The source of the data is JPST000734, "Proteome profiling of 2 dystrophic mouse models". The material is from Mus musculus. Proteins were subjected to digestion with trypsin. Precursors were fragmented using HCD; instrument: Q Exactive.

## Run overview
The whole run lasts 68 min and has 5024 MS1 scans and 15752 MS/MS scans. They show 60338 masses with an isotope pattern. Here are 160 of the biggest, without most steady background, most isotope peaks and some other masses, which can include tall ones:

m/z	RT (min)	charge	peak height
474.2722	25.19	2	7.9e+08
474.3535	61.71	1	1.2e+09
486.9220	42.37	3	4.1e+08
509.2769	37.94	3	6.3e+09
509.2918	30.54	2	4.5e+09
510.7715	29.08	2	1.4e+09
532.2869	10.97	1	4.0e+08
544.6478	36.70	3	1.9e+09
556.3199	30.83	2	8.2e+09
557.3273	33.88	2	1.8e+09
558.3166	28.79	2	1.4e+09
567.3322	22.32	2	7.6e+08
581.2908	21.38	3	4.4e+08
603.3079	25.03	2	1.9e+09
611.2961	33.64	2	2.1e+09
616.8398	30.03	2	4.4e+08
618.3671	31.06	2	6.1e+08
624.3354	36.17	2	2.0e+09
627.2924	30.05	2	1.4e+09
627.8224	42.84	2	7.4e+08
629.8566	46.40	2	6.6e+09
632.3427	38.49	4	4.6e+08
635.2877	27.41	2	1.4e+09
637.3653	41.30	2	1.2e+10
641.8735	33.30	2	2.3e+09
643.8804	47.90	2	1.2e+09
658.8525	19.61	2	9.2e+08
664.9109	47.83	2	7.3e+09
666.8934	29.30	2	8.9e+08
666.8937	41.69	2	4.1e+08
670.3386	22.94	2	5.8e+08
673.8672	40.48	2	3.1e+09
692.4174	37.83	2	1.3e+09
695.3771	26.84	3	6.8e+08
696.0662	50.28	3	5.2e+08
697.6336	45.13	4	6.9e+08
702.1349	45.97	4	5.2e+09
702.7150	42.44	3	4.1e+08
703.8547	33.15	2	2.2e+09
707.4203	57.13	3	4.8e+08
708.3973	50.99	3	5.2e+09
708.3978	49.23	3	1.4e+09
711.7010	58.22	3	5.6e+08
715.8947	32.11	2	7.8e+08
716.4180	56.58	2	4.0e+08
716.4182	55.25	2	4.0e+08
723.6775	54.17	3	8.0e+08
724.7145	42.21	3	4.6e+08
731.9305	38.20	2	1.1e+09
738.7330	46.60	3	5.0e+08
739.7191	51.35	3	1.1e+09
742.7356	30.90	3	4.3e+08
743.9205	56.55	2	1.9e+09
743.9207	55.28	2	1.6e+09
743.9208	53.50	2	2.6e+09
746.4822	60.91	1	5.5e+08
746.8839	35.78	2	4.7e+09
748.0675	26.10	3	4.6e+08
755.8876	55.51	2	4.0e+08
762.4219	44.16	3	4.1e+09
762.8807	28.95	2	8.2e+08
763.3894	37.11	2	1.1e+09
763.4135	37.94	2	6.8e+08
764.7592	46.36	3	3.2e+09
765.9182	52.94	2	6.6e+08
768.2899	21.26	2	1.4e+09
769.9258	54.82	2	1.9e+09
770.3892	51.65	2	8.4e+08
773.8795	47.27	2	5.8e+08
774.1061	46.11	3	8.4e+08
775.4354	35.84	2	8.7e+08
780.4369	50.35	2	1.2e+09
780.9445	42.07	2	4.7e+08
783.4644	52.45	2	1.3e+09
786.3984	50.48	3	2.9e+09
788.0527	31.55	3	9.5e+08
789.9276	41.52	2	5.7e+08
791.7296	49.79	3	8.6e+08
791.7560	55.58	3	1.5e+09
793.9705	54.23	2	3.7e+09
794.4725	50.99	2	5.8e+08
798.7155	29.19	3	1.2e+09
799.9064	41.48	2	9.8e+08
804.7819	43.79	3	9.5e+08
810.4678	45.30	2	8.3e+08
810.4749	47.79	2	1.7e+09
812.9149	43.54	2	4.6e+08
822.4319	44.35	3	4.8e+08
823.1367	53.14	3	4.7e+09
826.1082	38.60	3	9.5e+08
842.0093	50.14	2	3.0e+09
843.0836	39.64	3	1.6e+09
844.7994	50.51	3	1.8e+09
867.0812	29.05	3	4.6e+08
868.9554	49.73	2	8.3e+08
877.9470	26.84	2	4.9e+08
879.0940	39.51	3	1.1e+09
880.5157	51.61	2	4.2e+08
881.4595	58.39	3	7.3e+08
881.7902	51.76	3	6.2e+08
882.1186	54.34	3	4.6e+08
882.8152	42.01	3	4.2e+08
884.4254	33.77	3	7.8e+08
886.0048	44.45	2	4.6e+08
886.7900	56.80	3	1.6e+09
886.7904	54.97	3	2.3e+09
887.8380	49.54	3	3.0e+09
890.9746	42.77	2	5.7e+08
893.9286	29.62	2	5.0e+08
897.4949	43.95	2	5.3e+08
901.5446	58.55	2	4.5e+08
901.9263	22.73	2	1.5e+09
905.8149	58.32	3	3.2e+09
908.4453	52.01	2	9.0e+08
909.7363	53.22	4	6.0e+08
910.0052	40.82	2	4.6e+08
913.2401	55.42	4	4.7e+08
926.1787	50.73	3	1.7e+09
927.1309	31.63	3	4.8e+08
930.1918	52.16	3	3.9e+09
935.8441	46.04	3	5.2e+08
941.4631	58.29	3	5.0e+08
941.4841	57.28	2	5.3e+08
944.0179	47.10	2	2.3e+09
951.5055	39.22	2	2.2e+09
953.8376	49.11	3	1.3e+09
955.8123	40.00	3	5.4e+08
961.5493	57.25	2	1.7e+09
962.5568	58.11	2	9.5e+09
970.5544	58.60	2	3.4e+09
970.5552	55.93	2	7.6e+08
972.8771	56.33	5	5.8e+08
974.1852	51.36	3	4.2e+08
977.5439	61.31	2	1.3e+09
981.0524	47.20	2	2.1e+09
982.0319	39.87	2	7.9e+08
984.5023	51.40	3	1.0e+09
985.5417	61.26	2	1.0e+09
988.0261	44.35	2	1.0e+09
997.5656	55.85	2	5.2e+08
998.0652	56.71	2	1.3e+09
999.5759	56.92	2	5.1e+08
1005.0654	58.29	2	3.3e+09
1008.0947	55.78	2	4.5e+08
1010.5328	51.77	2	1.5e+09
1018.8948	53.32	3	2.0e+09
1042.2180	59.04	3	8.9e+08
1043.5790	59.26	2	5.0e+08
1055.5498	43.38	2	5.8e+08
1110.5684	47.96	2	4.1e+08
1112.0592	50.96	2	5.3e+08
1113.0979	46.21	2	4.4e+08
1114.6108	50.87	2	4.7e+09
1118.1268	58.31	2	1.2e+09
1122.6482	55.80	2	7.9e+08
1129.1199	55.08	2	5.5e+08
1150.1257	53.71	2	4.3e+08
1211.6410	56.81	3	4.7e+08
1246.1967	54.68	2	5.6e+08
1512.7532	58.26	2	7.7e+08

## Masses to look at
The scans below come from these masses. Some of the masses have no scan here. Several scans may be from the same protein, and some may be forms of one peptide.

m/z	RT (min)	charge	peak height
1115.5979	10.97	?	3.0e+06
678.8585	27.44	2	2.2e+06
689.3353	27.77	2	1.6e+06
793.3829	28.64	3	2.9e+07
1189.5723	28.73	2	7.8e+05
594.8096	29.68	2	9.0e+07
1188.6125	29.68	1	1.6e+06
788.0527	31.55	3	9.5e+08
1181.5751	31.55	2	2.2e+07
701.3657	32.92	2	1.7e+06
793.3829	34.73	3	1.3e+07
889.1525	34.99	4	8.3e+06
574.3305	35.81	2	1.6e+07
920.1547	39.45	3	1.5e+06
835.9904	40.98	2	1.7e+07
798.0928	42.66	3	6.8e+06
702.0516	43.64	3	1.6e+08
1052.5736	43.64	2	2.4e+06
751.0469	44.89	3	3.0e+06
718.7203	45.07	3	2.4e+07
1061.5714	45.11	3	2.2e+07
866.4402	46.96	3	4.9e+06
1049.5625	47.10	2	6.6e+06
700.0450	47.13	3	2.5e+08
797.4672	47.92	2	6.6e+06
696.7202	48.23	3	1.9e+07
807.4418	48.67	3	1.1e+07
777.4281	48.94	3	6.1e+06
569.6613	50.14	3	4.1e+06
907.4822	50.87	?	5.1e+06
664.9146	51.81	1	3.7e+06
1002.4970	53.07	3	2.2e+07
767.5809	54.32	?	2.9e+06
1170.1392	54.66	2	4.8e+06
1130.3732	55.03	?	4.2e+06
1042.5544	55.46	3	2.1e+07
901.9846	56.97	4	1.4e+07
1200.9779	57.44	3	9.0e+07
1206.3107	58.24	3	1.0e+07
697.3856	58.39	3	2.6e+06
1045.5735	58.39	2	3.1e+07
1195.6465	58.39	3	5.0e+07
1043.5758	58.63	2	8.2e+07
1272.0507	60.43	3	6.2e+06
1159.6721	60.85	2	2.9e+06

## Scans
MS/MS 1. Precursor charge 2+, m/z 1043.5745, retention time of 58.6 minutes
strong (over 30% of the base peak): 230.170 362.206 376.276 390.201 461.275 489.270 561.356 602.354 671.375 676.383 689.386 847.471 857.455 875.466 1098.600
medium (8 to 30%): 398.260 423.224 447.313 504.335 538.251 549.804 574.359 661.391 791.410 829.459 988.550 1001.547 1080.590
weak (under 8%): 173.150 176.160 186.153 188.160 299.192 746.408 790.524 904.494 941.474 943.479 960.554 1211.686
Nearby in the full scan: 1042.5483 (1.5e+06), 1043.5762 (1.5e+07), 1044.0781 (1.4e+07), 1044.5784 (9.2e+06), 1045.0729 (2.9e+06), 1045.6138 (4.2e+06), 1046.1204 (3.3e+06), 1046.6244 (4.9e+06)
Assigned peaks: 561.356 = y(4) | 390.201 = b(1) | 689.386 = b(4) | 489.270 = b(2) | 230.170 = tag ion | 602.354 = b(3) | 1098.600 = y(9) | 857.455 = b(5)-H2O | 671.375 = b(4)-H2O | 676.383 = y(5) | 875.466 = b(5) | 376.276 = y(1) | 362.206 = a(1) | 847.471 = a(5) | 461.275 = a(2) | 988.550 = b(6) | 1001.547 = y(8) | 574.359 = a(3) | 423.224 = internal PPLD | 791.410 = y(6) | 447.313 = y(2) | 549.804 = y(9)++ | 1080.590 = y(9)-H2O | 538.251 = internal PPLDD | 504.335 = y(3) | 661.391 = a(4) | 960.554 = a(6) | 1211.686 = y(10) | 904.494 = y(7)
Interpretation: (+229.16)-C(+57.02)VLSWLPPLDDGGAK(+229.16)
Probability: 0.99

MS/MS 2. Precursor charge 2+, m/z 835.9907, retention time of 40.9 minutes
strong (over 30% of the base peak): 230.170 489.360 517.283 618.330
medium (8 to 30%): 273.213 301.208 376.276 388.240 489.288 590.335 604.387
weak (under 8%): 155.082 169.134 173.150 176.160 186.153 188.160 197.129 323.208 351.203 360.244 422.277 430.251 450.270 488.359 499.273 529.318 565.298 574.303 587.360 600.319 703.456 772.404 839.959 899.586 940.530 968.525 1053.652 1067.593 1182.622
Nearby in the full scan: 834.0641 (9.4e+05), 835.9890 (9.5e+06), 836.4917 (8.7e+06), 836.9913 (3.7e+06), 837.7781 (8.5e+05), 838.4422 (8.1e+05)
Assigned peaks: 489.360 = y(2) | 230.170 = tag ion | 517.283 = b(3) | 618.330 = b(4) | 604.387 = y(3) | 376.276 = y(1) | 301.208 = b(1) | 590.335 = a(4) | 388.240 = b(2) | 489.288 = a(3) | 273.213 = a(1) | 1182.622 = b(10) | 351.203 = internal PGPV | 772.404 = b(6) | 1053.652 = y(8) | 565.298 = internal PGPVVD | 703.456 = y(4) | 968.525 = b(8) | 940.530 = a(8) | 169.134 = internal PV-CO | 600.319 = b(4)-H2O | 450.270 = internal PGPVV | 360.244 = a(2) | 1067.593 = b(9) | 499.273 = b(3)-H2O | 197.129 = internal PV | 587.360 = y(3)-NH3 | 155.082 = internal PG | 899.586 = y(6)
Interpretation: (+229.16)-ASETPGPVVDLK(+229.16)
Probability: 0.99

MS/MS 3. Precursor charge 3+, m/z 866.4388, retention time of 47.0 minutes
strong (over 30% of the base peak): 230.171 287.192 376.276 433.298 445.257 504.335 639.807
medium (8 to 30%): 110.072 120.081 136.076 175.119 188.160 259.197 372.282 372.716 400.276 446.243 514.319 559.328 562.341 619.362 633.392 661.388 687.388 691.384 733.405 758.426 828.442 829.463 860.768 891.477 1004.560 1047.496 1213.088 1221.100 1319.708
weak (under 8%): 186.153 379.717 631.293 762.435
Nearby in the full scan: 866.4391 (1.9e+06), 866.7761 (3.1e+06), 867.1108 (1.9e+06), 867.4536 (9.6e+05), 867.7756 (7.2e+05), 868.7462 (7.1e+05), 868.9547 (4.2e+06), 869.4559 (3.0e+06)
Assigned peaks: 230.171 = tag ion | 504.335 = y(3) | 639.807 = y(9)++ | 433.298 = y(2) | 376.276 = y(1) | 445.257 = y(6)++ | 287.192 = b(1) | 514.319 = b(3) | 891.477 = b(6) | 372.282 = a(2) | 400.276 = b(2) | 860.768 = prec-NH3+++ | 120.081 = Imm-F | 1004.560 = b(7) | 633.392 = a(4) | 661.388 = b(4) | 1319.708 = b(10) | 619.362 = y(4) | 733.405 = y(5) | 1047.496 = b(16)++ | 259.197 = a(1) | 762.435 = b(5) | 631.293 = y(9)-NH3++
Interpretation: (+229.16)-GINFTQ(+0.98)LSIDNC(+57.02)DRNDAGK(+229.16)
Probability: 0.99

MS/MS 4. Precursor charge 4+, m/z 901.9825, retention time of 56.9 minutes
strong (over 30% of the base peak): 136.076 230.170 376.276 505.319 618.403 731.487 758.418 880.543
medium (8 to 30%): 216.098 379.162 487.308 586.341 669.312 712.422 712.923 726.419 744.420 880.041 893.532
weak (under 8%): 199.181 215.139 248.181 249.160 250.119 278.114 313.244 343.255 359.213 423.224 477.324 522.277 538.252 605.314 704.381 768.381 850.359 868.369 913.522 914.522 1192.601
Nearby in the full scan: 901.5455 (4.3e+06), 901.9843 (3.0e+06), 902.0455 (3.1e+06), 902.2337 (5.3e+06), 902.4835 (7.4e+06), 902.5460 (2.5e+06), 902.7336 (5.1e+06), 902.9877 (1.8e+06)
Assigned peaks: 618.403 = y(3) | 230.170 = tag ion | 376.276 = y(1) | 505.319 = y(2) | 758.418 = b(8)++ | 731.487 = y(4) | 136.076 = Imm-Y | 216.098 = internal TN | 487.308 = y(2)-H2O | 379.162 = internal TNY | 669.312 = b(3) | 522.277 = b(2) | 359.213 = b(1) | 423.224 = internal PPLD | 768.381 = b(4) | 250.119 = internal SW(+3.99)-CO | 605.314 = b(3)-CH4SO | 704.381 = b(4)-CH4SO | 278.114 = internal SW(+3.99) | 215.139 = internal IT | 538.252 = internal PPLDD
Interpretation: (+229.16)-EYM(+15.99)VISW(+3.99)K(+229.16)PPLDDGGSEITNYIIEK(+229.16)
Probability: 0.35

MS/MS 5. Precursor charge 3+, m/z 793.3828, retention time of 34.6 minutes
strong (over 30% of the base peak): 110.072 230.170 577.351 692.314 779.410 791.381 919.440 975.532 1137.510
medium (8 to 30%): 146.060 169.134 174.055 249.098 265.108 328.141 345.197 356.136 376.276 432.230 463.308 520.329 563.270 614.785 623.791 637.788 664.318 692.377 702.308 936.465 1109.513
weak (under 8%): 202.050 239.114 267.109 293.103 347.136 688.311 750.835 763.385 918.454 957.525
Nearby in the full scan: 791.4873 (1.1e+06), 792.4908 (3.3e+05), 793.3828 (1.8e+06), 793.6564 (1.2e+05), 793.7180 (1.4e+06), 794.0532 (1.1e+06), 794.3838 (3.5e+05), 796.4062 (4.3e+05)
Assigned peaks: 110.072 = Imm-H | 577.351 = y(4) | 692.314 = b(4) | 975.532 = y(8) | 230.170 = tag ion | 791.381 = b(5) | 919.440 = b(6) | 779.410 = y(6) | 1137.510 = b(7) | 376.276 = y(1) | 563.270 = b(3) | 345.197 = b(1) | 692.377 = y(5) | 702.308 = b(9)++ | 249.098 = internal HE-H2O | 432.230 = b(2) | 637.788 = b(8)++ | 463.308 = y(2) | 664.318 = a(4) | 328.141 = internal W(+31.99)H-CO | 1109.513 = a(7) | 520.329 = y(3) | 356.136 = internal W(+31.99)H | 267.109 = internal HE | 957.525 = y(8)-H2O | 750.835 = b(10)++ | 239.114 = internal HE-CO | 763.385 = a(5) | 347.136 = internal QW(+31.99)
Interpretation: (+229.16)-DSMEVQW(+31.99)HEPVSDGGSK(+229.16)
Probability: 0.90

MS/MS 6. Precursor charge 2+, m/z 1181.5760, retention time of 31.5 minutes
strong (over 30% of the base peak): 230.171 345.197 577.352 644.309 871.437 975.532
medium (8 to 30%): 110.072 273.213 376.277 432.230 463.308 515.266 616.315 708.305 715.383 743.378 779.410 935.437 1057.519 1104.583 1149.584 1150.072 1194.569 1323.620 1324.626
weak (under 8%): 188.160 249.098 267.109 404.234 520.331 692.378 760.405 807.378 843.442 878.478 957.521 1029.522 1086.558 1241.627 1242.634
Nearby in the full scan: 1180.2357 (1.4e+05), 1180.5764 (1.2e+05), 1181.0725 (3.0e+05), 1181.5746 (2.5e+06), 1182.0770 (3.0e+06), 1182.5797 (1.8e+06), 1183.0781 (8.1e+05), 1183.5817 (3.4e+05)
Against scan 5, the neutral mass is about 15.99 Da lighter. Shared peaks include that scan's b(2), y(1), y(2), y(3), y(4), y(5), y(6) and y(8).
Assigned peaks: 577.352 = y(4) | 975.532 = y(8) | 230.171 = tag ion | 644.309 = b(4)-CH4SO | 871.437 = b(6)-CH4SO | 345.197 = b(1) | 743.378 = b(5)-CH4SO | 376.277 = y(1) | 779.410 = y(6) | 432.230 = b(2) | 1057.519 = b(7)-CH4SO | 1104.583 = y(9) | 1324.626 = b(9)-CH4SO iso1 | 110.072 = Imm-H | 515.266 = b(3)-CH4SO | 708.305 = b(4) | 935.437 = b(6) | 1323.620 = b(9)-CH4SO | 1194.569 = b(8)-CH4SO | 463.308 = y(2) | 520.331 = y(3) | 692.378 = y(5) | 404.234 = a(2) | 807.378 = b(5) | 1242.634 = y(10) iso1 | 957.521 = y(8)-H2O | 1241.627 = y(10) | 1086.558 = y(9)-H2O | 267.109 = internal HE | 878.478 = y(7) | 249.098 = internal HE-H2O
Interpretation: (+229.16)-DSM(+15.99)EVQWHEPVSDGGSK(+229.16)
Probability: 0.99

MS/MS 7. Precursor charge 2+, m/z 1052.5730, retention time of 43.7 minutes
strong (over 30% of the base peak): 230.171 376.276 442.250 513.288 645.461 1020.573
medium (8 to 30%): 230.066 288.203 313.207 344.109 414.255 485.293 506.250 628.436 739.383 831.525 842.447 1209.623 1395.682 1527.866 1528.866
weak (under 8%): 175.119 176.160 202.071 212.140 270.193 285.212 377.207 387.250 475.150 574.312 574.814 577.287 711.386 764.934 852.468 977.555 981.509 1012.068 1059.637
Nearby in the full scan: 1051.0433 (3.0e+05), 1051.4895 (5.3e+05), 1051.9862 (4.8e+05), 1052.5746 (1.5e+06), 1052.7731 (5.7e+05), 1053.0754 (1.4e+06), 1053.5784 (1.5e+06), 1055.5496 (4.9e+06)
Assigned peaks: 645.461 = y(3) | 230.171 = tag ion | 1020.573 = prec-CH4SO++ | 442.250 = b(2)-CH4SO | 513.288 = b(3)-CH4SO | 376.276 = y(1) | 831.525 = y(5) | 628.436 = y(3)-NH3 | 1395.682 = b(11)-CH4SO | 1528.866 = y(11) iso1 | 1209.623 = b(9)-CH4SO | 739.383 = b(5)-CH4SO | 1527.866 = y(11) | 506.250 = b(2) | 577.287 = b(3) | 981.509 = b(7)-CH4SO | 852.468 = b(6)-CH4SO | 1059.637 = y(7) | 377.207 = b(1)
Interpretation: (+229.16)-M(+15.99)EAPEIELDADLRK(+229.16)
Probability: 0.99

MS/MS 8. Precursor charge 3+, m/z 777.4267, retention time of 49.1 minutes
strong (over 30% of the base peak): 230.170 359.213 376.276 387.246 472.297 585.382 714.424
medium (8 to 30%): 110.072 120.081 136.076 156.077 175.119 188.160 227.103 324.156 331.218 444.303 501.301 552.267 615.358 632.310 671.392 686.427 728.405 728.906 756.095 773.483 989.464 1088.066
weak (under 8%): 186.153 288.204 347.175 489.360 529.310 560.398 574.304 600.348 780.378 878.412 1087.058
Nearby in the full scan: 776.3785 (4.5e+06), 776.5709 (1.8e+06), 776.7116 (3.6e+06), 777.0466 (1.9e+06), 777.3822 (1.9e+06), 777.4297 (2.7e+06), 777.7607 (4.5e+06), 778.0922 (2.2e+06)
Assigned peaks: 230.170 = tag ion | 714.424 = b(4) | 359.213 = b(1) | 472.297 = b(2) | 376.276 = y(1) | 585.382 = b(3) | 756.095 = prec-CH4SO+++ | 331.218 = a(1) | 444.303 = a(2) | 552.267 = internal PPEID | 686.427 = a(4) | 324.156 = internal EPP | 773.483 = y(5)-CH4SO
Interpretation: (+229.16)-EILEPPEIDLDASM(+15.99)RK(+229.16)
Probability: 0.90

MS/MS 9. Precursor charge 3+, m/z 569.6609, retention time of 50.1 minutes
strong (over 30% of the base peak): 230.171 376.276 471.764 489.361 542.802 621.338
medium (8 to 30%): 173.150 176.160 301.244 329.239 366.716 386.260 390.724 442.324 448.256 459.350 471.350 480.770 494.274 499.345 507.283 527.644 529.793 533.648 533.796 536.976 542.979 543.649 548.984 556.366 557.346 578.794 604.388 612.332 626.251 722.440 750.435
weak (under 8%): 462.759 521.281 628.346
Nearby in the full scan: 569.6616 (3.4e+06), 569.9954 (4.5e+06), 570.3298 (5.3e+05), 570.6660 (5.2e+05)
Assigned peaks: 230.171 = tag ion | 376.276 = y(1) | 489.361 = y(2) | 329.239 = b(1) | 448.256 = y(6)++ | 301.244 = a(1) | 442.324 = b(2) | 471.350 = y(2)-H2O | 557.346 = b(3) | 390.724 = y(5)-H2O++ | 628.346 = y(3)
Interpretation: (+229.16)-VLDTPGPVADLK(+229.16), carrying an aluminium ion in place of three protons (+23.958 Da) at an undetermined site
Probability: 0.90

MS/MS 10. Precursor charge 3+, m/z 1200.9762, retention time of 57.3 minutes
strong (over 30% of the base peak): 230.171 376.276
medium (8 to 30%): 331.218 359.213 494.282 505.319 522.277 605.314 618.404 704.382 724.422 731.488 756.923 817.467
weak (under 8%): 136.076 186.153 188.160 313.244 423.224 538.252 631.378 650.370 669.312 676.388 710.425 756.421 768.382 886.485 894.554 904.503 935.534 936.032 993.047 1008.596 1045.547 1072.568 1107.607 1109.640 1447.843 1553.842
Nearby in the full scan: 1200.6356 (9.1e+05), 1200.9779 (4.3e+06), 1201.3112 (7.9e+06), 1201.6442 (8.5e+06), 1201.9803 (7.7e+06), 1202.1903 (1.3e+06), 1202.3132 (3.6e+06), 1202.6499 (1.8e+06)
Assigned peaks: 230.171 = tag ion | 376.276 = y(1) | 359.213 = b(1) | 605.314 = b(3)-CH4SO | 505.319 = y(2) | 618.404 = y(3) | 704.382 = b(4)-CH4SO | 494.282 = a(2) | 522.277 = b(2) | 331.218 = a(1) | 817.467 = b(5)-CH4SO | 731.488 = y(4) | 756.923 = b(8)++ iso1 | 1109.640 = y(7) | 423.224 = internal PPLD | 669.312 = b(3) | 904.503 = b(6)-CH4SO | 756.421 = b(8)++ | 1045.547 = y(17)++ | 631.378 = internal SWK(+229.16) | 1447.843 = b(8)-CH4SO | 894.554 = y(5) | 1008.596 = y(6) | 768.382 = b(4) | 538.252 = internal PPLDD | 676.388 = y(9)++ | 136.076 = Imm-Y
Interpretation: (+229.16)-EYM(+15.99)VISWK(+229.16)PPLDDGGSEITNYIIEK(+229.16)
Probability: 0.99

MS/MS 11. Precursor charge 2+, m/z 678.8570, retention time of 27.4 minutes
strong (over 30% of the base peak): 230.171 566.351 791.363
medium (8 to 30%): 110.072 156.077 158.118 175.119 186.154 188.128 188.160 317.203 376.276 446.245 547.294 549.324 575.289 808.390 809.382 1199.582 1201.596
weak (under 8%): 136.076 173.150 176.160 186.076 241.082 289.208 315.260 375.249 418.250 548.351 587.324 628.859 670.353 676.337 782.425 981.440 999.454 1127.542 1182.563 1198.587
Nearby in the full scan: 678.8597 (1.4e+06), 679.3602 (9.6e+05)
Assigned peaks: 230.171 = tag ion | 566.351 = y(2) | 791.363 = b(5) | 376.276 = y(1) | 446.245 = b(2) | 575.289 = b(3) | 317.203 = b(1) | 549.324 = y(2)-NH3 | 547.294 = a(3) | 418.250 = a(2) | 289.208 = a(1) | 676.337 = b(4) | 981.440 = b(6) | 782.425 = y(4)
Interpretation: (+229.16)-SEETDW(+3.99)K(+229.16)
Probability: 0.90

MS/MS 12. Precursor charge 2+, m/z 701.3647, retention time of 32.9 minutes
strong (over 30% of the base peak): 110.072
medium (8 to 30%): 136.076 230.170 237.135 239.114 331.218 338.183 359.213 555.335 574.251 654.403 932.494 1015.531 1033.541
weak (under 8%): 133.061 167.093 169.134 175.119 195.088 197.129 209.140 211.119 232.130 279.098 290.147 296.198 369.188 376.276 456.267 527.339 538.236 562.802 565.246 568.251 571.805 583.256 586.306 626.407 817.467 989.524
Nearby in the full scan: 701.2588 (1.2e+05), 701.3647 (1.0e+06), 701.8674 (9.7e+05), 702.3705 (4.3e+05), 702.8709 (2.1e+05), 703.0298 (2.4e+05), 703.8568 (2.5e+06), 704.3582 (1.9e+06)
Assigned peaks: 110.072 = Imm-H | 359.213 = b(1) | 654.403 = b(4) | 230.170 = tag ion | 932.494 = b(6) | 239.114 = internal TH | 555.335 = b(3) | 1033.541 = b(7) | 331.218 = a(1) | 136.076 = Imm-Y | 1015.531 = b(7)-H2O | 237.135 = internal HV | 338.183 = internal THV | 817.467 = b(5) | 209.140 = internal HV-CO | 279.098 = internal YD | 626.407 = a(4) | 527.339 = a(3) | 197.129 = internal PV | 133.061 = y(1) | 456.267 = b(2) | 169.134 = internal PV-CO | 296.198 = internal PVV | 211.119 = internal TH-CO | 232.130 = y(2) | 369.188 = y(3)
Interpretation: (+229.16)-EPVVYDTHVN
Probability: 0.99

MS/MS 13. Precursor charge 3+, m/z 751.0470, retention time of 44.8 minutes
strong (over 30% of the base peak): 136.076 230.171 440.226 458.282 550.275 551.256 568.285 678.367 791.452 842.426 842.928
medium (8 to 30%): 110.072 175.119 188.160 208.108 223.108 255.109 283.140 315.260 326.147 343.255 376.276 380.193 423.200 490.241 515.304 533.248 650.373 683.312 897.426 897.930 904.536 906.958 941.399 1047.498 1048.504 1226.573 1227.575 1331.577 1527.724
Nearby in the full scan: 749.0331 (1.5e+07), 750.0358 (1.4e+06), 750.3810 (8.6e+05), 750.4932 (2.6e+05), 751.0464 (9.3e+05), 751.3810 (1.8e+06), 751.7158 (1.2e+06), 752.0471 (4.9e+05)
Assigned peaks: 230.171 = tag ion | 568.285 = y(5) | 551.256 = y(5)-NH3 | 678.367 = b(4) | 842.928 = b(12)++ iso1 | 458.282 = b(2) | 136.076 = Imm-Y | 842.426 = b(12)++ | 550.275 = y(5)-H2O | 791.452 = b(5) | 440.226 = y(4) | 897.930 = y(15)++ iso1 | 423.200 = y(4)-NH3 | 515.304 = b(3) | 315.260 = a(1) | 343.255 = b(1) | 650.373 = a(4) | 897.426 = y(15)++ | 175.119 = y(1) | 904.536 = b(6) | 683.312 = y(6) | 941.399 = y(8) | 326.147 = y(3)-NH3 | 255.109 = y(2)-NH3
Interpretation: (+229.16)-IDGYIISYREEDQPAD(-18.01)R
Probability: 0.90

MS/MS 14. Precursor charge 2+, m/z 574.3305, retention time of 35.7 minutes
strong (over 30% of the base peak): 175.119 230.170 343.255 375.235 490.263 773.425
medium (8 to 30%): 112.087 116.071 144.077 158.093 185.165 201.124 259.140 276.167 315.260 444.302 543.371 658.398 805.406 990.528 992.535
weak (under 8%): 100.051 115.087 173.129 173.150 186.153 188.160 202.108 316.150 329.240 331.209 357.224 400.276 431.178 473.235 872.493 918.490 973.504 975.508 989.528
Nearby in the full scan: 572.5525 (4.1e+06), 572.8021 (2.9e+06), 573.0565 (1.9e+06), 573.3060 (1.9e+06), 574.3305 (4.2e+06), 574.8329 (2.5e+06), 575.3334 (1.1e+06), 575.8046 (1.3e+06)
Assigned peaks: 230.170 = tag ion | 375.235 = y(3) | 175.119 = y(1) | 773.425 = b(5) | 490.263 = y(4) | 343.255 = b(1) | 658.398 = b(4) | 315.260 = a(1) | 158.093 = y(1)-NH3 | 259.140 = y(2)-NH3 | 444.302 = b(2) | 805.406 = y(7) | 201.124 = internal TV | 543.371 = b(3) | 112.087 = Imm-R-NH3 | 276.167 = y(2) | 872.493 = b(6) | 173.129 = internal TV-CO | 431.178 = internal TVDD | 357.224 = y(3)-H2O | 316.150 = internal TVD | 473.235 = y(4)-NH3
Interpretation: (+229.16)-ITVDDVTR
Probability: 0.99

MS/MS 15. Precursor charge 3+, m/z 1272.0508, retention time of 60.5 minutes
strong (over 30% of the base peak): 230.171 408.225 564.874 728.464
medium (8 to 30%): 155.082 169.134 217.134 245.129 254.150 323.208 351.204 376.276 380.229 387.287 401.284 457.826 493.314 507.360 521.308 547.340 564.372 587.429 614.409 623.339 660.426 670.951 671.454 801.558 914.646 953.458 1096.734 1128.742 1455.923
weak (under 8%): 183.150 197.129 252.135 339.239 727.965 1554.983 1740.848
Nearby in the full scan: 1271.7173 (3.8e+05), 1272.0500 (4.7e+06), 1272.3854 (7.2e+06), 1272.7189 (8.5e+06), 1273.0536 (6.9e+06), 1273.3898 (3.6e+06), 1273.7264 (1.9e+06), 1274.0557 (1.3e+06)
Assigned peaks: 564.874 = b(6)++ | 728.464 = b(9)++ | 408.225 = internal PGPVG | 230.171 = tag ion | 614.409 = b(7)++ | 169.134 = internal VP-CO | 457.826 = b(4)++ | 623.339 = y(3) | 376.276 = y(1) | 155.082 = internal PG | 351.204 = internal VPGP | 507.360 = b(5)++ | 1128.742 = b(6) | 401.284 = b(3)++ | 254.150 = internal VPG | 1455.923 = b(9) | 953.458 = y(6) | 521.308 = internal PGPVGI | 245.129 = internal PF | 587.429 = b(1) | 217.134 = internal PF-CO | 671.454 = b(2)-NH3 | 914.646 = b(4) | 801.558 = b(3) | 670.951 = b(8)++ | 197.129 = internal VP | 252.135 = internal PGP | 1554.983 = b(10)
Interpretation: (+229.16)-K(+229.16)TIIVDVLDVPGPVGIPFLSDNLTNDSC(+57.02)K(+229.16)
Probability: 0.90

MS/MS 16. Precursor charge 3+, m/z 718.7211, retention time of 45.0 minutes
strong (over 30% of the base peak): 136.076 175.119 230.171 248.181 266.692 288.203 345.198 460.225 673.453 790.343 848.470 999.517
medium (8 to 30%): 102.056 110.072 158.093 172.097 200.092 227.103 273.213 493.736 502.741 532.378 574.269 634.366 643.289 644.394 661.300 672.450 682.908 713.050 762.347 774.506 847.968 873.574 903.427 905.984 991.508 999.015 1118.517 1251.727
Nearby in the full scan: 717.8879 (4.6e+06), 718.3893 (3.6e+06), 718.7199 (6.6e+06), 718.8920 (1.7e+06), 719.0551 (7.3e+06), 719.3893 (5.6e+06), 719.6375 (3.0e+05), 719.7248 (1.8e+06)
Assigned peaks: 230.171 = tag ion | 790.343 = b(6) | 175.119 = y(1) | 460.225 = b(2) | 266.692 = y(2)++ | 345.198 = b(1) | 136.076 = Imm-Y | 848.470 = y(13)++ iso1 | 903.427 = b(7) | 532.378 = y(2) | 847.968 = y(13)++ | 661.300 = b(5) | 574.269 = b(4) | 774.506 = y(4) | 873.574 = y(5) | 644.394 = y(3)-NH3 | 643.289 = b(5)-H2O | 1118.517 = b(9) | 682.908 = y(9)++ | 1251.727 = y(8) | 762.347 = a(6) | 713.050 = prec-NH3+++ | 158.093 = y(1)-NH3 | 102.056 = Imm-E
Interpretation: (+229.16)-DDGGSEITNYVLEK(+229.16)R
Probability: 0.99

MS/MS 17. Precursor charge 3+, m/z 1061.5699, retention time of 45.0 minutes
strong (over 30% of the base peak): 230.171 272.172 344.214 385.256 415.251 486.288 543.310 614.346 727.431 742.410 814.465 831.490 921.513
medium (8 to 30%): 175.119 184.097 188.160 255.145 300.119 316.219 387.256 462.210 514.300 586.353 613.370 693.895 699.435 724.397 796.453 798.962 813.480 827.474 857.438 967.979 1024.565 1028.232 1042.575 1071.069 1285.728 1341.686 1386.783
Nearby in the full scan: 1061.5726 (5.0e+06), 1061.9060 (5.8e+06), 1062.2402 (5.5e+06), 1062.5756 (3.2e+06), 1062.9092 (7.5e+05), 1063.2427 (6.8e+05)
Assigned peaks: 614.346 = b(5) | 727.431 = b(6) | 230.171 = tag ion | 344.214 = b(1) | 415.251 = b(2) | 742.410 = y(6) | 543.310 = b(4) | 385.256 = y(3) | 921.513 = y(15)++ | 486.288 = b(3) | 272.172 = y(2) | 814.465 = b(7) | 387.256 = a(2) | 175.119 = y(1) | 1071.069 = y(18)++ | 613.370 = y(5) | 1042.575 = b(8) | 1024.565 = b(8)-H2O | 827.474 = y(13)++ | 586.353 = a(5) | 255.145 = y(2)-NH3 | 796.453 = b(7)-H2O | 798.962 = y(12)++ | 300.119 = internal PSD | 316.219 = a(1) | 857.438 = y(7) | 699.435 = a(6) | 514.300 = y(4) | 1341.686 = b(11) | 1285.728 = y(9) | 693.895 = y(10)++ | 1386.783 = y(10) | 724.397 = y(6)-H2O
Interpretation: (+229.16)-NAAGAISK(+100.02)PSDSTGPITAK(+229.16)DEVELPR
Probability: 0.90

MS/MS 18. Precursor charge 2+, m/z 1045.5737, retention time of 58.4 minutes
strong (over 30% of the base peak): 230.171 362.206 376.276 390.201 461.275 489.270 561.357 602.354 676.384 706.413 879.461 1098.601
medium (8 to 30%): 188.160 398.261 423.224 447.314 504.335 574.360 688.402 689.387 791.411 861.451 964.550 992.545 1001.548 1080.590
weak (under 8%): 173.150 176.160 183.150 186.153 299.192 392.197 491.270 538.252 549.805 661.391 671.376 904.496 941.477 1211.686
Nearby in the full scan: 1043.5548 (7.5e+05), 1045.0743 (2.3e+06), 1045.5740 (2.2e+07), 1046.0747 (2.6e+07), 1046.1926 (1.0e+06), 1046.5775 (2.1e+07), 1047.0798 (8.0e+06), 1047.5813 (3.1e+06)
Compared with scan 1, the neutral mass is about 4.00 Da heavier. The peaks in common include that scan's y(4), y(5), y(6), y(7), y(8), y(9), y(9)++ and y(10). Shifted by that mass: scan 1's b(5) to 879.461, b(6) to 992.545.
Assigned peaks: 390.201 = b(1) | 561.357 = y(4) | 879.461 = b(5) | 489.270 = b(2) | 230.171 = tag ion | 602.354 = b(3) | 1098.601 = y(9) | 676.384 = y(5) | 376.276 = y(1) | 362.206 = a(1) | 461.275 = a(2) | 861.451 = b(5)-H2O | 689.387 = b(4) | 992.545 = b(6) | 1001.548 = y(8) | 423.224 = internal PPLD | 447.314 = y(2) | 1080.590 = y(9)-H2O | 791.411 = y(6) | 574.360 = a(3) | 964.550 = a(6) | 504.335 = y(3) | 538.252 = internal PPLDD | 549.805 = y(9)++ | 671.376 = b(4)-H2O | 904.496 = y(7) | 1211.686 = y(10) | 661.391 = a(4)
Interpretation: (+229.16)-C(+57.02)VLSW(+3.99)LPPLDDGGAK(+229.16)
Probability: 0.90

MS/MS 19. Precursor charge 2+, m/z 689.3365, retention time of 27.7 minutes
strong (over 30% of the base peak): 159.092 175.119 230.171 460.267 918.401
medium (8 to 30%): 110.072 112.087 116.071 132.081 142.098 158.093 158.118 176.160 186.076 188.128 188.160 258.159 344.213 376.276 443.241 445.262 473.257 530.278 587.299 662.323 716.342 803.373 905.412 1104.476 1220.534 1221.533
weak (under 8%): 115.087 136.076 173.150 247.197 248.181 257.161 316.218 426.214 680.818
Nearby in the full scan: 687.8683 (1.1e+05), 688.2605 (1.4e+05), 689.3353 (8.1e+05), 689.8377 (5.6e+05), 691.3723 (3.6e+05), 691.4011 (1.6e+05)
Assigned peaks: 460.267 = y(3) | 230.171 = tag ion | 175.119 = y(1) | 918.401 = b(7) | 159.092 = Imm-W | 344.213 = b(1) | 473.257 = b(2) | 905.412 = y(8) | 716.342 = b(5) | 158.093 = y(1)-NH3 | 445.262 = a(2) | 662.323 = y(5) | 112.087 = Imm-R-NH3 | 587.299 = b(4) | 530.278 = b(3) | 1104.476 = b(8) | 803.373 = b(6) | 443.241 = y(3)-NH3 | 257.161 = y(2)-NH3 | 316.218 = a(1) | 680.818 = prec-NH3++
Interpretation: (+229.16)-NEGGESDWVR
Probability: 0.99

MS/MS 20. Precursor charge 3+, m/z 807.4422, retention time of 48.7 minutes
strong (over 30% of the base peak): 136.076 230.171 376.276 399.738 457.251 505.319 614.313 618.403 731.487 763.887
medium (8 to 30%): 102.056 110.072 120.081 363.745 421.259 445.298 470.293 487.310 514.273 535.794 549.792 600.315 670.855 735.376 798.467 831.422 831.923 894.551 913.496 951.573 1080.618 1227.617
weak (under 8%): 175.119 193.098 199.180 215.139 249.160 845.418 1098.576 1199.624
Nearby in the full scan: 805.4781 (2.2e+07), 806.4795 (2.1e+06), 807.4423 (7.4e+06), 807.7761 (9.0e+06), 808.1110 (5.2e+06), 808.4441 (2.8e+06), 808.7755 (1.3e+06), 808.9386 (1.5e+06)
Assigned peaks: 614.313 = b(10)++ | 618.403 = y(3) | 376.276 = y(1) | 457.251 = b(6)++ | 505.319 = y(2) | 230.171 = tag ion | 136.076 = Imm-Y | 399.738 = b(5)++ | 763.887 = b(13)++ | 731.487 = y(4) | 549.792 = b(9)++ | 735.376 = b(12)++ | 951.573 = y(6) | 913.496 = b(6) | 670.855 = b(11)++ | 1227.617 = b(10) | 514.273 = b(8)++ | 798.467 = b(5) | 487.310 = y(2)-H2O | 102.056 = Imm-E | 470.293 = b(2)-NH3 | 1080.618 = y(7) | 894.551 = y(5) | 845.418 = b(14)++ | 1098.576 = b(9) | 1199.624 = a(10)
Interpretation: (+229.16)-TRPVDDGGAEIEGYILEK(+229.16)
Probability: 0.99

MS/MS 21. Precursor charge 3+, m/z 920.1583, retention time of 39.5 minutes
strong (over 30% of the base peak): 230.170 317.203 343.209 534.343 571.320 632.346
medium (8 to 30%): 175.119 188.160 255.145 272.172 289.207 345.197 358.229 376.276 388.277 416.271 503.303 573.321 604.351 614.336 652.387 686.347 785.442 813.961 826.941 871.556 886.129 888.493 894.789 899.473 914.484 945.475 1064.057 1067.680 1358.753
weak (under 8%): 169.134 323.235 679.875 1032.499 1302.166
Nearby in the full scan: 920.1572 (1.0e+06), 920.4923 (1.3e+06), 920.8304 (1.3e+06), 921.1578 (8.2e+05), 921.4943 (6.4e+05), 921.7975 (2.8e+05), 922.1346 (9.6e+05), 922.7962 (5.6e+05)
Assigned peaks: 230.170 = tag ion | 632.346 = b(4) | 571.320 = y(5) | 343.209 = y(3) | 317.203 = b(1) | 686.347 = y(6) | 175.119 = y(1) | 503.303 = b(3) | 416.271 = b(2) | 255.145 = y(2)-NH3 | 604.351 = a(4) | 388.277 = a(2) | 272.172 = y(2) | 945.475 = b(7) | 914.484 = prec-NH3+++ | 1358.753 = y(10) | 614.336 = b(4)-H2O | 1064.057 = y(18)++ | 289.207 = a(1) | 1032.499 = b(8) | 679.875 = y(10)++
Interpretation: (+229.16)-SVSEPSESTGPITVK(+229.16)DDVEAPR
Probability: 0.99

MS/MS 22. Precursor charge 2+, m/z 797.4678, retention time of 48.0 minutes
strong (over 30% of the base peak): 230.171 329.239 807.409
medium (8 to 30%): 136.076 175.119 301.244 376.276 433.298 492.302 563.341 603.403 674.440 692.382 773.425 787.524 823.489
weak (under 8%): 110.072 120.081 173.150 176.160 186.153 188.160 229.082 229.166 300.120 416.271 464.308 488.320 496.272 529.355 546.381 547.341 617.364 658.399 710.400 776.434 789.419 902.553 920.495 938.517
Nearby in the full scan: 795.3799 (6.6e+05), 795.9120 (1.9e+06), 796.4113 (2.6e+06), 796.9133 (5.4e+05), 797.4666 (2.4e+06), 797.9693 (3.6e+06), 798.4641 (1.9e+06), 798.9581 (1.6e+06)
Assigned peaks: 230.171 = tag ion | 329.239 = b(1) | 807.409 = b(5) | 433.298 = y(2) | 787.524 = y(6) | 301.244 = a(1) | 492.302 = b(2) | 376.276 = y(1) | 674.440 = y(5) | 603.403 = y(4) | 563.341 = b(3) | 692.382 = b(4) | 136.076 = Imm-Y | 416.271 = y(2)-NH3 | 902.553 = y(7) | 464.308 = a(2) | 920.495 = b(6) | 546.381 = y(3) | 529.355 = y(3)-NH3
Interpretation: (+229.16)-VYAEN(+0.98)IAGIGK(+229.16)
Probability: 0.99

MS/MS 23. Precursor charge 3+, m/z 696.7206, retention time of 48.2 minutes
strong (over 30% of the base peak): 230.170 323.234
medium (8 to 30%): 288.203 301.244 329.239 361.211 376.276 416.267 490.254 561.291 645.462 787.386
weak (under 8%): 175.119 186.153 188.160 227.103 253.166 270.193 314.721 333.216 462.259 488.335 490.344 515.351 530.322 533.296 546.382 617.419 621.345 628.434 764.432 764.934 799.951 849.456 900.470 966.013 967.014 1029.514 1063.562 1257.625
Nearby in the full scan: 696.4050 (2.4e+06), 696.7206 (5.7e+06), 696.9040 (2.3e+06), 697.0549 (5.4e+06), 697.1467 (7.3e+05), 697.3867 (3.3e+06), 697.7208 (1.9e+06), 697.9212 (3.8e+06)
Against scan 7, this peptide measures about 15.99 Da lighter. Recurring here: scan 7's y(1) and y(3). Shifted by that mass: scan 7's b(1) to 361.211, b(2) to 490.254, b(3) to 561.291.
Assigned peaks: 323.234 = y(3)++ | 230.170 = tag ion | 376.276 = y(1) | 490.254 = b(2) | 561.291 = b(3) | 787.386 = b(5) | 416.267 = y(5)++ | 645.462 = y(3) | 361.211 = b(1) | 227.103 = internal PE | 764.934 = y(11)++ iso1 | 764.432 = y(11)++ | 900.470 = b(6) | 530.322 = y(7)++ | 1029.514 = b(7) | 333.216 = a(1) | 462.259 = a(2) | 628.434 = y(3)-NH3 | 1257.625 = b(9) | 515.351 = y(2)-NH3 | 533.296 = a(3) | 799.951 = y(12)++ | 270.193 = internal LR | 314.721 = y(3)-NH3++
Interpretation: (+229.16)-MEAPEIELDADLRK(+229.16)
Probability: 0.99

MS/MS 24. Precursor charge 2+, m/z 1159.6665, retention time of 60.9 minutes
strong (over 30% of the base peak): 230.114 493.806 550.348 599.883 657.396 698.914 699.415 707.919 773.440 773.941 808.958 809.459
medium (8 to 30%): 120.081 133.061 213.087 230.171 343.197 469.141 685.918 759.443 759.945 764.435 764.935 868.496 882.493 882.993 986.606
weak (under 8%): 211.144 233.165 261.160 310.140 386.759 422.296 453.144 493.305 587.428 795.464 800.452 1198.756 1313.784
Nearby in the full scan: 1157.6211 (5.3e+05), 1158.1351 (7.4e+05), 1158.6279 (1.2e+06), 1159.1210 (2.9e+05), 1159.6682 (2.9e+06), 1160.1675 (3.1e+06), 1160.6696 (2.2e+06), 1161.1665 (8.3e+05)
Assigned peaks: 657.396 = b(8)++ | 809.459 = b(11)++ iso1 | 808.958 = b(11)++ | 230.114 = y(2) | 707.919 = b(9)++ | 699.415 = b(9)-H2O++ iso1 | 698.914 = b(9)-H2O++ | 773.941 = b(10)++ iso1 | 773.440 = b(10)++ | 882.993 = b(12)++ iso1 | 764.935 = b(10)-H2O++ iso1 | 764.435 = b(10)-H2O++ | 213.087 = y(2)-NH3 | 230.171 = tag ion | 882.493 = b(12)++ | 120.081 = Imm-F | 343.197 = y(3) | 986.606 = b(5) | 133.061 = y(1) | 587.428 = b(1) | 261.160 = internal FL | 800.452 = b(11)-NH3++ | 233.165 = internal FL-CO | 1313.784 = b(8) | 211.144 = internal IP | 1198.756 = b(7)
Interpretation: (+229.16)-K(+229.16)GQVDLVDTMAFLVIPN
Probability: 0.99

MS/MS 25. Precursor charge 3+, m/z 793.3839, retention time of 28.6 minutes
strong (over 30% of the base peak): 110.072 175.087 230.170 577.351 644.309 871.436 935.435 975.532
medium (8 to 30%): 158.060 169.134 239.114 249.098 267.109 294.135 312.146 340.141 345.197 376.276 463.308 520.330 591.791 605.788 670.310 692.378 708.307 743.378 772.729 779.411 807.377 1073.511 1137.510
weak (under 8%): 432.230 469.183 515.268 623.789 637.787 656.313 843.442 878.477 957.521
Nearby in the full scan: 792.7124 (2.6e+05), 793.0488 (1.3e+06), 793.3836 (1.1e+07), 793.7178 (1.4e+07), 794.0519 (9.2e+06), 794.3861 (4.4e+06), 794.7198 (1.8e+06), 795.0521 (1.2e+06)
Compared with scan 6, this peptide measures about 15.99 Da heavier. Recurring here: that scan's y(1), y(2), y(3), y(4), y(5), y(6), y(7) and y(8).
Assigned peaks: 110.072 = Imm-H | 577.351 = y(4) | 975.532 = y(8) | 871.436 = b(6)-CH4SO | 935.435 = b(6) | 230.170 = tag ion | 644.309 = b(4)-CH4SO | 779.411 = y(6) | 1073.511 = b(7)-CH4SO | 708.307 = b(4) | 743.378 = b(5)-CH4SO | 807.377 = b(5) | 376.276 = y(1) | 340.141 = internal W(+15.99)H | 267.109 = internal HE | 1137.510 = b(7) | 345.197 = b(1) | 249.098 = internal HE-H2O | 692.378 = y(5) | 463.308 = y(2) | 312.146 = internal W(+15.99)H-CO | 520.330 = y(3) | 239.114 = internal HE-CO | 469.183 = internal W(+15.99)HE | 957.521 = y(8)-H2O | 432.230 = b(2) | 637.787 = b(8)++ | 878.477 = y(7) | 515.268 = b(3)-CH4SO
Interpretation: (+229.16)-DSM(+15.99)EVQW(+15.99)HEPVSDGGSK(+229.16)
Probability: 0.90

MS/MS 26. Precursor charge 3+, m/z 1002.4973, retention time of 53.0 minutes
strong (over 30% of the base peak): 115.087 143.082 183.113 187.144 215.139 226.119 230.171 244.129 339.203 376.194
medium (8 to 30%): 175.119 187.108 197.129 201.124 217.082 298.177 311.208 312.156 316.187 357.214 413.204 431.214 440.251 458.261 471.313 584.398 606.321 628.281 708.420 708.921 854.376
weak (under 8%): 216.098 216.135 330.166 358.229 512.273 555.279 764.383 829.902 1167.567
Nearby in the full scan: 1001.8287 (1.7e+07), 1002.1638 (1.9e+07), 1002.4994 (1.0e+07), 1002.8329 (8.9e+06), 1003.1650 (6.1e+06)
Assigned peaks: 376.194 = y(4) | 230.171 = tag ion | 854.376 = y(8) | 628.281 = y(6) | 175.119 = y(1) | 606.321 = y(9)++
Interpretation: (+229.16)-LTDVSQTSASLM(+15.99)WEK(+229.16)PEHDGGSR
Probability: 0.45
Also possible: (+229.16)-LTDVSQTSASLMW(+15.99)EK(+229.16)PEHDGGSR (confidence 0.10)
Localization is not certain.

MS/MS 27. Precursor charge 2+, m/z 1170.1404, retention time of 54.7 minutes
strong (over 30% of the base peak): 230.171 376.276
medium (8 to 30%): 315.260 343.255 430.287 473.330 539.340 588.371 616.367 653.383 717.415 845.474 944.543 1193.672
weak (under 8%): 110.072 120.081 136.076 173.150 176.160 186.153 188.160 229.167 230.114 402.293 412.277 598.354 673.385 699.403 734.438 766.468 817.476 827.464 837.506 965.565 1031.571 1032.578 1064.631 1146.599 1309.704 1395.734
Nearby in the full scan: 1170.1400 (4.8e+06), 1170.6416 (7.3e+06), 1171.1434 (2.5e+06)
Assigned peaks: 230.171 = tag ion | 376.276 = y(1) | 343.255 = b(1) | 430.287 = b(2) | 845.474 = b(5) | 315.260 = a(1) | 539.340 = y(2) | 653.383 = y(3) | 616.367 = b(3) | 588.371 = a(3) | 944.543 = b(6) | 717.415 = b(4) | 1193.672 = y(8) | 837.506 = y(5) | 766.468 = y(4) | 412.277 = b(2)-H2O | 1146.599 = b(8) | 827.464 = b(5)-H2O | 1032.578 = b(7) iso1 | 1031.571 = b(7) | 598.354 = b(3)-H2O | 402.293 = a(2) | 699.403 = b(4)-H2O | 136.076 = Imm-Y | 1395.734 = y(10) | 817.476 = a(5) | 1064.631 = y(7) | 230.114 = internal TQ | 965.565 = y(6)
Interpretation: (+229.16)-LSWTQVSN(+0.98)EVQALNYK(+229.16)
Probability: 0.99

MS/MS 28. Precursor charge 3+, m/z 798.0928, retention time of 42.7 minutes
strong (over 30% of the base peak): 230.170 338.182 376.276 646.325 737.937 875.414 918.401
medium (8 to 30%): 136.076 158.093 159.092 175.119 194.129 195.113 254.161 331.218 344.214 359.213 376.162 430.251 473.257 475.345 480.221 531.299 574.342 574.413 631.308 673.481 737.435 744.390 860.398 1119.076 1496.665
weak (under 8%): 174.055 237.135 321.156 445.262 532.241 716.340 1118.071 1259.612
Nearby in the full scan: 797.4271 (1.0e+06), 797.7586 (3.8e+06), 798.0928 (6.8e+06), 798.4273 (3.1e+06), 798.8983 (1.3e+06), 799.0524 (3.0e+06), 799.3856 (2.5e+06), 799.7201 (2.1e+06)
Assigned peaks: 230.170 = tag ion | 918.401 = b(7) | 376.276 = y(1) | 737.937 = y(10)++ iso1 | 737.435 = y(10)++ | 475.345 = y(2) | 574.413 = y(3) | 344.214 = b(1) | 473.257 = b(2) | 159.092 = Imm-W | 673.481 = y(4) | 716.340 = b(5) | 445.262 = a(2)
Interpretation: (+229.16)-NEGGESDWVRTEEVVVK(+229.16) with an M+1 precursor
Probability: 0.99

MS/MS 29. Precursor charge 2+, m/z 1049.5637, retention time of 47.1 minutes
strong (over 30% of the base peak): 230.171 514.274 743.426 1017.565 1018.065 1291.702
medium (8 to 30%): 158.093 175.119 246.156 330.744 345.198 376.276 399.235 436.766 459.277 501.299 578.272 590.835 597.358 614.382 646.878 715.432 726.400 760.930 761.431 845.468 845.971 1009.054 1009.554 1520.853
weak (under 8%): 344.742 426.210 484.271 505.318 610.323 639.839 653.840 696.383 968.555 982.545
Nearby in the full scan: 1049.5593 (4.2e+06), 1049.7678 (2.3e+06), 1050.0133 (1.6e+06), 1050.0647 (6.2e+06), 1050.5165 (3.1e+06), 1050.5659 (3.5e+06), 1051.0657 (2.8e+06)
Assigned peaks: 514.274 = y(5)-CH4SO | 1018.065 = prec-CH4SO++ iso1 | 230.171 = tag ion | 1017.565 = prec-CH4SO++ | 743.426 = b(4) | 1291.702 = y(12)-CH4SO | 175.119 = y(1) | 715.432 = a(4) | 501.299 = b(2) | 726.400 = b(4)-NH3 | 1520.853 = b(11) | 345.198 = b(1) | 761.431 = b(11)++ iso1 | 578.272 = y(5) | 614.382 = b(3) | 246.156 = y(2) | 760.930 = b(11)++ | 158.093 = y(1)-NH3 | 646.878 = b(9)++ | 597.358 = b(3)-NH3 | 399.235 = internal RLE | 484.271 = b(2)-NH3 | 968.555 = y(9)-CH4SO
Interpretation: (+229.16)-DRLEPPELILDANM(+15.99)AR
Probability: 0.99

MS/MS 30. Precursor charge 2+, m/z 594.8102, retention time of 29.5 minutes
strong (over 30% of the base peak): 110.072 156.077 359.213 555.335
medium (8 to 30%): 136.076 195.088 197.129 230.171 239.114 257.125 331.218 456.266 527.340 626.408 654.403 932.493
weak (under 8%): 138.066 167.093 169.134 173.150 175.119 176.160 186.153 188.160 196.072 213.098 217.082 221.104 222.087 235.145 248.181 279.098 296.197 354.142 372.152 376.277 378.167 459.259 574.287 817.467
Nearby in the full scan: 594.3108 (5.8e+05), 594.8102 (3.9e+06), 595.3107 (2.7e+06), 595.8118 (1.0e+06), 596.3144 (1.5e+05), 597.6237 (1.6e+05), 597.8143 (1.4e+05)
Against scan 12, this peptide measures about 213.11 Da lighter. The peaks in common include that scan's b(1), b(2), b(3), b(4), b(5) and b(6). Moved by the same mass: that scan's y(3) to 156.077 (y(1) here).
Assigned peaks: 156.077 = y(1) | 110.072 = Imm-H | 359.213 = b(1) | 555.335 = b(3) | 230.171 = tag ion | 239.114 = y(2)-H2O | 654.403 = b(4) | 257.125 = y(2) | 331.218 = a(1) | 932.493 = b(6) | 136.076 = Imm-Y | 527.340 = a(3) | 197.129 = internal PV | 456.266 = b(2) | 626.408 = a(4) | 169.134 = internal PV-CO | 296.197 = internal PVV | 817.467 = b(5) | 279.098 = internal YD | 372.152 = y(3) | 574.287 = internal PVVYD | 354.142 = y(3)-H2O | 459.259 = internal PVVY | 378.167 = internal VYD | 138.066 = y(1)-H2O | 217.082 = internal DT
Interpretation: (+229.16)-EPVVYDTH
Probability: 0.99

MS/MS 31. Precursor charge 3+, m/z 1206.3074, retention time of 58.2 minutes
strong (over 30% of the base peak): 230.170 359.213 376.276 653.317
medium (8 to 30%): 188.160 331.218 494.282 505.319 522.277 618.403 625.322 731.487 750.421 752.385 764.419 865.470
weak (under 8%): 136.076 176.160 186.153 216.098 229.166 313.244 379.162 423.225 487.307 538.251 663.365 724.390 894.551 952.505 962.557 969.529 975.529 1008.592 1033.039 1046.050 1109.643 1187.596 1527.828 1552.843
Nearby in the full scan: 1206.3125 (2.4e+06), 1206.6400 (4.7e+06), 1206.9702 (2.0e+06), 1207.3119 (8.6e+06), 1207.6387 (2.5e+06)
Compared with scan 10, the neutral mass is about 15.99 Da heavier. The peaks in common include that scan's b(2), y(1), y(2), y(3), y(4), y(5), y(6) and y(7). Shifted by that mass, divided by the ion's charge: that scan's b(8)++ to 764.419.
Assigned peaks: 230.170 = tag ion | 653.317 = b(3) | 359.213 = b(1) | 376.276 = y(1) | 522.277 = b(2) | 752.385 = b(4) | 618.403 = y(3) | 505.319 = y(2) | 331.218 = a(1) | 764.419 = b(8)++ | 865.470 = b(5) | 731.487 = y(4) | 494.282 = a(2) | 625.322 = a(3) | 1033.039 = b(13)++ | 894.551 = y(5) | 975.529 = b(12)++ | 423.225 = internal PPLD | 724.390 = a(4) | 538.251 = internal PPLDD | 952.505 = b(6) | 1109.643 = y(7) | 1527.828 = b(8) | 136.076 = Imm-Y | 1008.592 = y(6) | 1552.843 = y(12) | 487.307 = y(2)-H2O | 216.098 = internal TN | 379.162 = internal TNY | 663.365 = internal SW(+31.99)K(+229.16)
Interpretation: (+229.16)-EYMVISW(+31.99)K(+229.16)PPLDDGGSEITNYIIEK(+229.16)
Probability: 0.90

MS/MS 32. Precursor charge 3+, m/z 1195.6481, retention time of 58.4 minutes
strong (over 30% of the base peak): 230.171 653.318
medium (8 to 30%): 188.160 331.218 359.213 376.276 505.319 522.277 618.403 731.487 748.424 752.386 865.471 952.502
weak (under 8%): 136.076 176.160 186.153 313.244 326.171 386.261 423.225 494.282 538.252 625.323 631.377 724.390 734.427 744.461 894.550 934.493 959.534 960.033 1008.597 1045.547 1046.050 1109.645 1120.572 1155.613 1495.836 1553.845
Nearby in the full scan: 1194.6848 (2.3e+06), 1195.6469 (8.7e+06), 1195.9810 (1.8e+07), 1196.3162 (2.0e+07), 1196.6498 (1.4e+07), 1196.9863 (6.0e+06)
Compared with scan 10, this peptide measures about 15.98 Da lighter. Shared peaks include scan 10's b(2), y(1), y(2), y(3), y(4), y(5), y(6) and y(7). Shifted by that mass, divided by the ion's charge: scan 10's b(3) to 653.318, b(4) to 752.386, b(8)++ to 748.424.
Assigned peaks: 230.171 = tag ion | 653.318 = b(3) | 359.213 = b(1) | 752.386 = b(4) | 522.277 = b(2) | 376.276 = y(1) | 748.424 = b(8)++ | 505.319 = y(2) | 618.403 = y(3) | 865.471 = b(5) | 331.218 = a(1) | 952.502 = b(6) | 731.487 = y(4) | 494.282 = a(2) | 934.493 = b(6)-H2O | 423.225 = internal PPLD | 538.252 = internal PPLDD | 625.323 = a(3) | 631.377 = internal SWK(+229.16) | 724.390 = a(4) | 1495.836 = b(8) | 1046.050 = b(14)++ iso1 | 960.033 = b(12)++ iso1 | 1109.645 = y(7) | 894.550 = y(5) | 744.461 = internal ISWK(+229.16) | 1008.597 = y(6) | 136.076 = Imm-Y | 1045.547 = b(14)++ | 1120.572 = b(7)-H2O | 326.171 = internal PLD | 959.534 = b(12)++
Interpretation: (+229.16)-EYMVISWK(+229.16)PPLDDGGSEITNYIIEK(+229.16)
Probability: 0.99

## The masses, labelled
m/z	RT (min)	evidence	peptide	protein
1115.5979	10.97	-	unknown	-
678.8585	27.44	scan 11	(+229.16)-SEETDW(+3.99)K(+229.16)	Ttn
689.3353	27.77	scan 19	(+229.16)-NEGGESDWVR	Ttn
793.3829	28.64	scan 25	(+229.16)-DSM(+15.99)EVQW(+15.99)HEPVSDGGSK(+229.16)	Ttn
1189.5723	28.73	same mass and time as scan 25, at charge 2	(+229.16)-DSM(+15.99)EVQW(+15.99)HEPVSDGGSK(+229.16)	Ttn
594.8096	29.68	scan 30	(+229.16)-EPVVYDTH	Ttn
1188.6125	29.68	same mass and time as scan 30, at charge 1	(+229.16)-EPVVYDTH	Ttn
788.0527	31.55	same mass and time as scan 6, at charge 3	(+229.16)-DSM(+15.99)EVQWHEPVSDGGSK(+229.16)	Ttn
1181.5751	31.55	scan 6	(+229.16)-DSM(+15.99)EVQWHEPVSDGGSK(+229.16)	Ttn
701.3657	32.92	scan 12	(+229.16)-EPVVYDTHVN	Ttn
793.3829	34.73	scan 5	(+229.16)-DSMEVQW(+31.99)HEPVSDGGSK(+229.16)	Ttn
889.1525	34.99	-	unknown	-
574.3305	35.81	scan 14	(+229.16)-ITVDDVTR	Ttn
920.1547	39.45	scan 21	(+229.16)-SVSEPSESTGPITVK(+229.16)DDVEAPR	Ttn
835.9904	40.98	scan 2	(+229.16)-ASETPGPVVDLK(+229.16)	Ttn
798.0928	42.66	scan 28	(+229.16)-NEGGESDWVRTEEVVVK(+229.16) with an M+1 precursor	Ttn
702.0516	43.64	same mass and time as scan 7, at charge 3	(+229.16)-M(+15.99)EAPEIELDADLRK(+229.16)	Ttn
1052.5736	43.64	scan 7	(+229.16)-M(+15.99)EAPEIELDADLRK(+229.16)	Ttn
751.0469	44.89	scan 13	(+229.16)-IDGYIISYREEDQPAD(-18.01)R	Ttn
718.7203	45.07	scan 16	(+229.16)-DDGGSEITNYVLEK(+229.16)R	Ttn
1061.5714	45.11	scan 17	(+229.16)-NAAGAISK(+100.02)PSDSTGPITAK(+229.16)DEVELPR	Ttn
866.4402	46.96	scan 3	(+229.16)-GINFTQ(+0.98)LSIDNC(+57.02)DRNDAGK(+229.16)	Ttn
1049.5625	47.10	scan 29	(+229.16)-DRLEPPELILDANM(+15.99)AR	Ttn
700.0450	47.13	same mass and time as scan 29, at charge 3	(+229.16)-DRLEPPELILDANM(+15.99)AR	Ttn
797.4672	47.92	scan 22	(+229.16)-VYAEN(+0.98)IAGIGK(+229.16)	Ttn
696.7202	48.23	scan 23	(+229.16)-MEAPEIELDADLRK(+229.16)	Ttn
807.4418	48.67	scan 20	(+229.16)-TRPVDDGGAEIEGYILEK(+229.16)	Ttn
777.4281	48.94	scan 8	(+229.16)-EILEPPEIDLDASM(+15.99)RK(+229.16)	Ttn
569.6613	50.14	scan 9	(+229.16)-VLDTPGPVADLK(+229.16), carrying an aluminium ion in place of three protons (+23.958 Da) at an undetermined site	Ttn
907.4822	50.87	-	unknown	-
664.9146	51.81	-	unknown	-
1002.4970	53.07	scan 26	(+229.16)-LTDVSQTSASLM(+15.99)WEK(+229.16)PEHDGGSR (only a guess)	Ttn, if the peptide is right
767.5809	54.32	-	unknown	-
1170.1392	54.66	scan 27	(+229.16)-LSWTQVSN(+0.98)EVQALNYK(+229.16)	Ttn
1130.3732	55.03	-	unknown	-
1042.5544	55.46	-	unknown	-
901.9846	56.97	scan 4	(+229.16)-EYM(+15.99)VISW(+3.99)K(+229.16)PPLDDGGSEITNYIIEK(+229.16) (only a guess)	Ttn, if the peptide is right
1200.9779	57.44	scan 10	(+229.16)-EYM(+15.99)VISWK(+229.16)PPLDDGGSEITNYIIEK(+229.16)	Ttn
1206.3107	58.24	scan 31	(+229.16)-EYMVISW(+31.99)K(+229.16)PPLDDGGSEITNYIIEK(+229.16)	Ttn
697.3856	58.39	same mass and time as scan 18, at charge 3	(+229.16)-C(+57.02)VLSW(+3.99)LPPLDDGGAK(+229.16)	Ttn
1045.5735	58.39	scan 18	(+229.16)-C(+57.02)VLSW(+3.99)LPPLDDGGAK(+229.16)	Ttn
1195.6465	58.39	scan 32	(+229.16)-EYMVISWK(+229.16)PPLDDGGSEITNYIIEK(+229.16)	Ttn
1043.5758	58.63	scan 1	(+229.16)-C(+57.02)VLSWLPPLDDGGAK(+229.16)	Ttn
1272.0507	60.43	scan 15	(+229.16)-K(+229.16)TIIVDVLDVPGPVGIPFLSDNLTNDSC(+57.02)K(+229.16)	Ttn
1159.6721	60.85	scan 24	(+229.16)-K(+229.16)GQVDLVDTMAFLVIPN	Ttn

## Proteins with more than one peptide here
- Scans 1, 2, 3, 5, 6, 7, 8, 9, 10, 11, 12, 13, 14, 15, 16, 17, 18, 19, 20, 21, 22, 23, 24, 25, 27, 28, 29, 30, 31 and 32: 24 peptides of Titin (Ttn, A2ASS6). These scans cover residues 17951-17960, 18395-18423, 18716-18740, 19000-19015, 19968-19984, 20388-20403, 20440-20456, 20484-20495, 20619-20635, 21669-21680, 21891-21905, 23361-23375, 24144-24160, 24926-24933, 25388-25413, 25863-25881, 26636-26651, 26712-26729, 26891-26904, 27450-27460, 27556-27577 and 27914-27920 of its 35213 residues. Scans 4 and 26 may belong here too.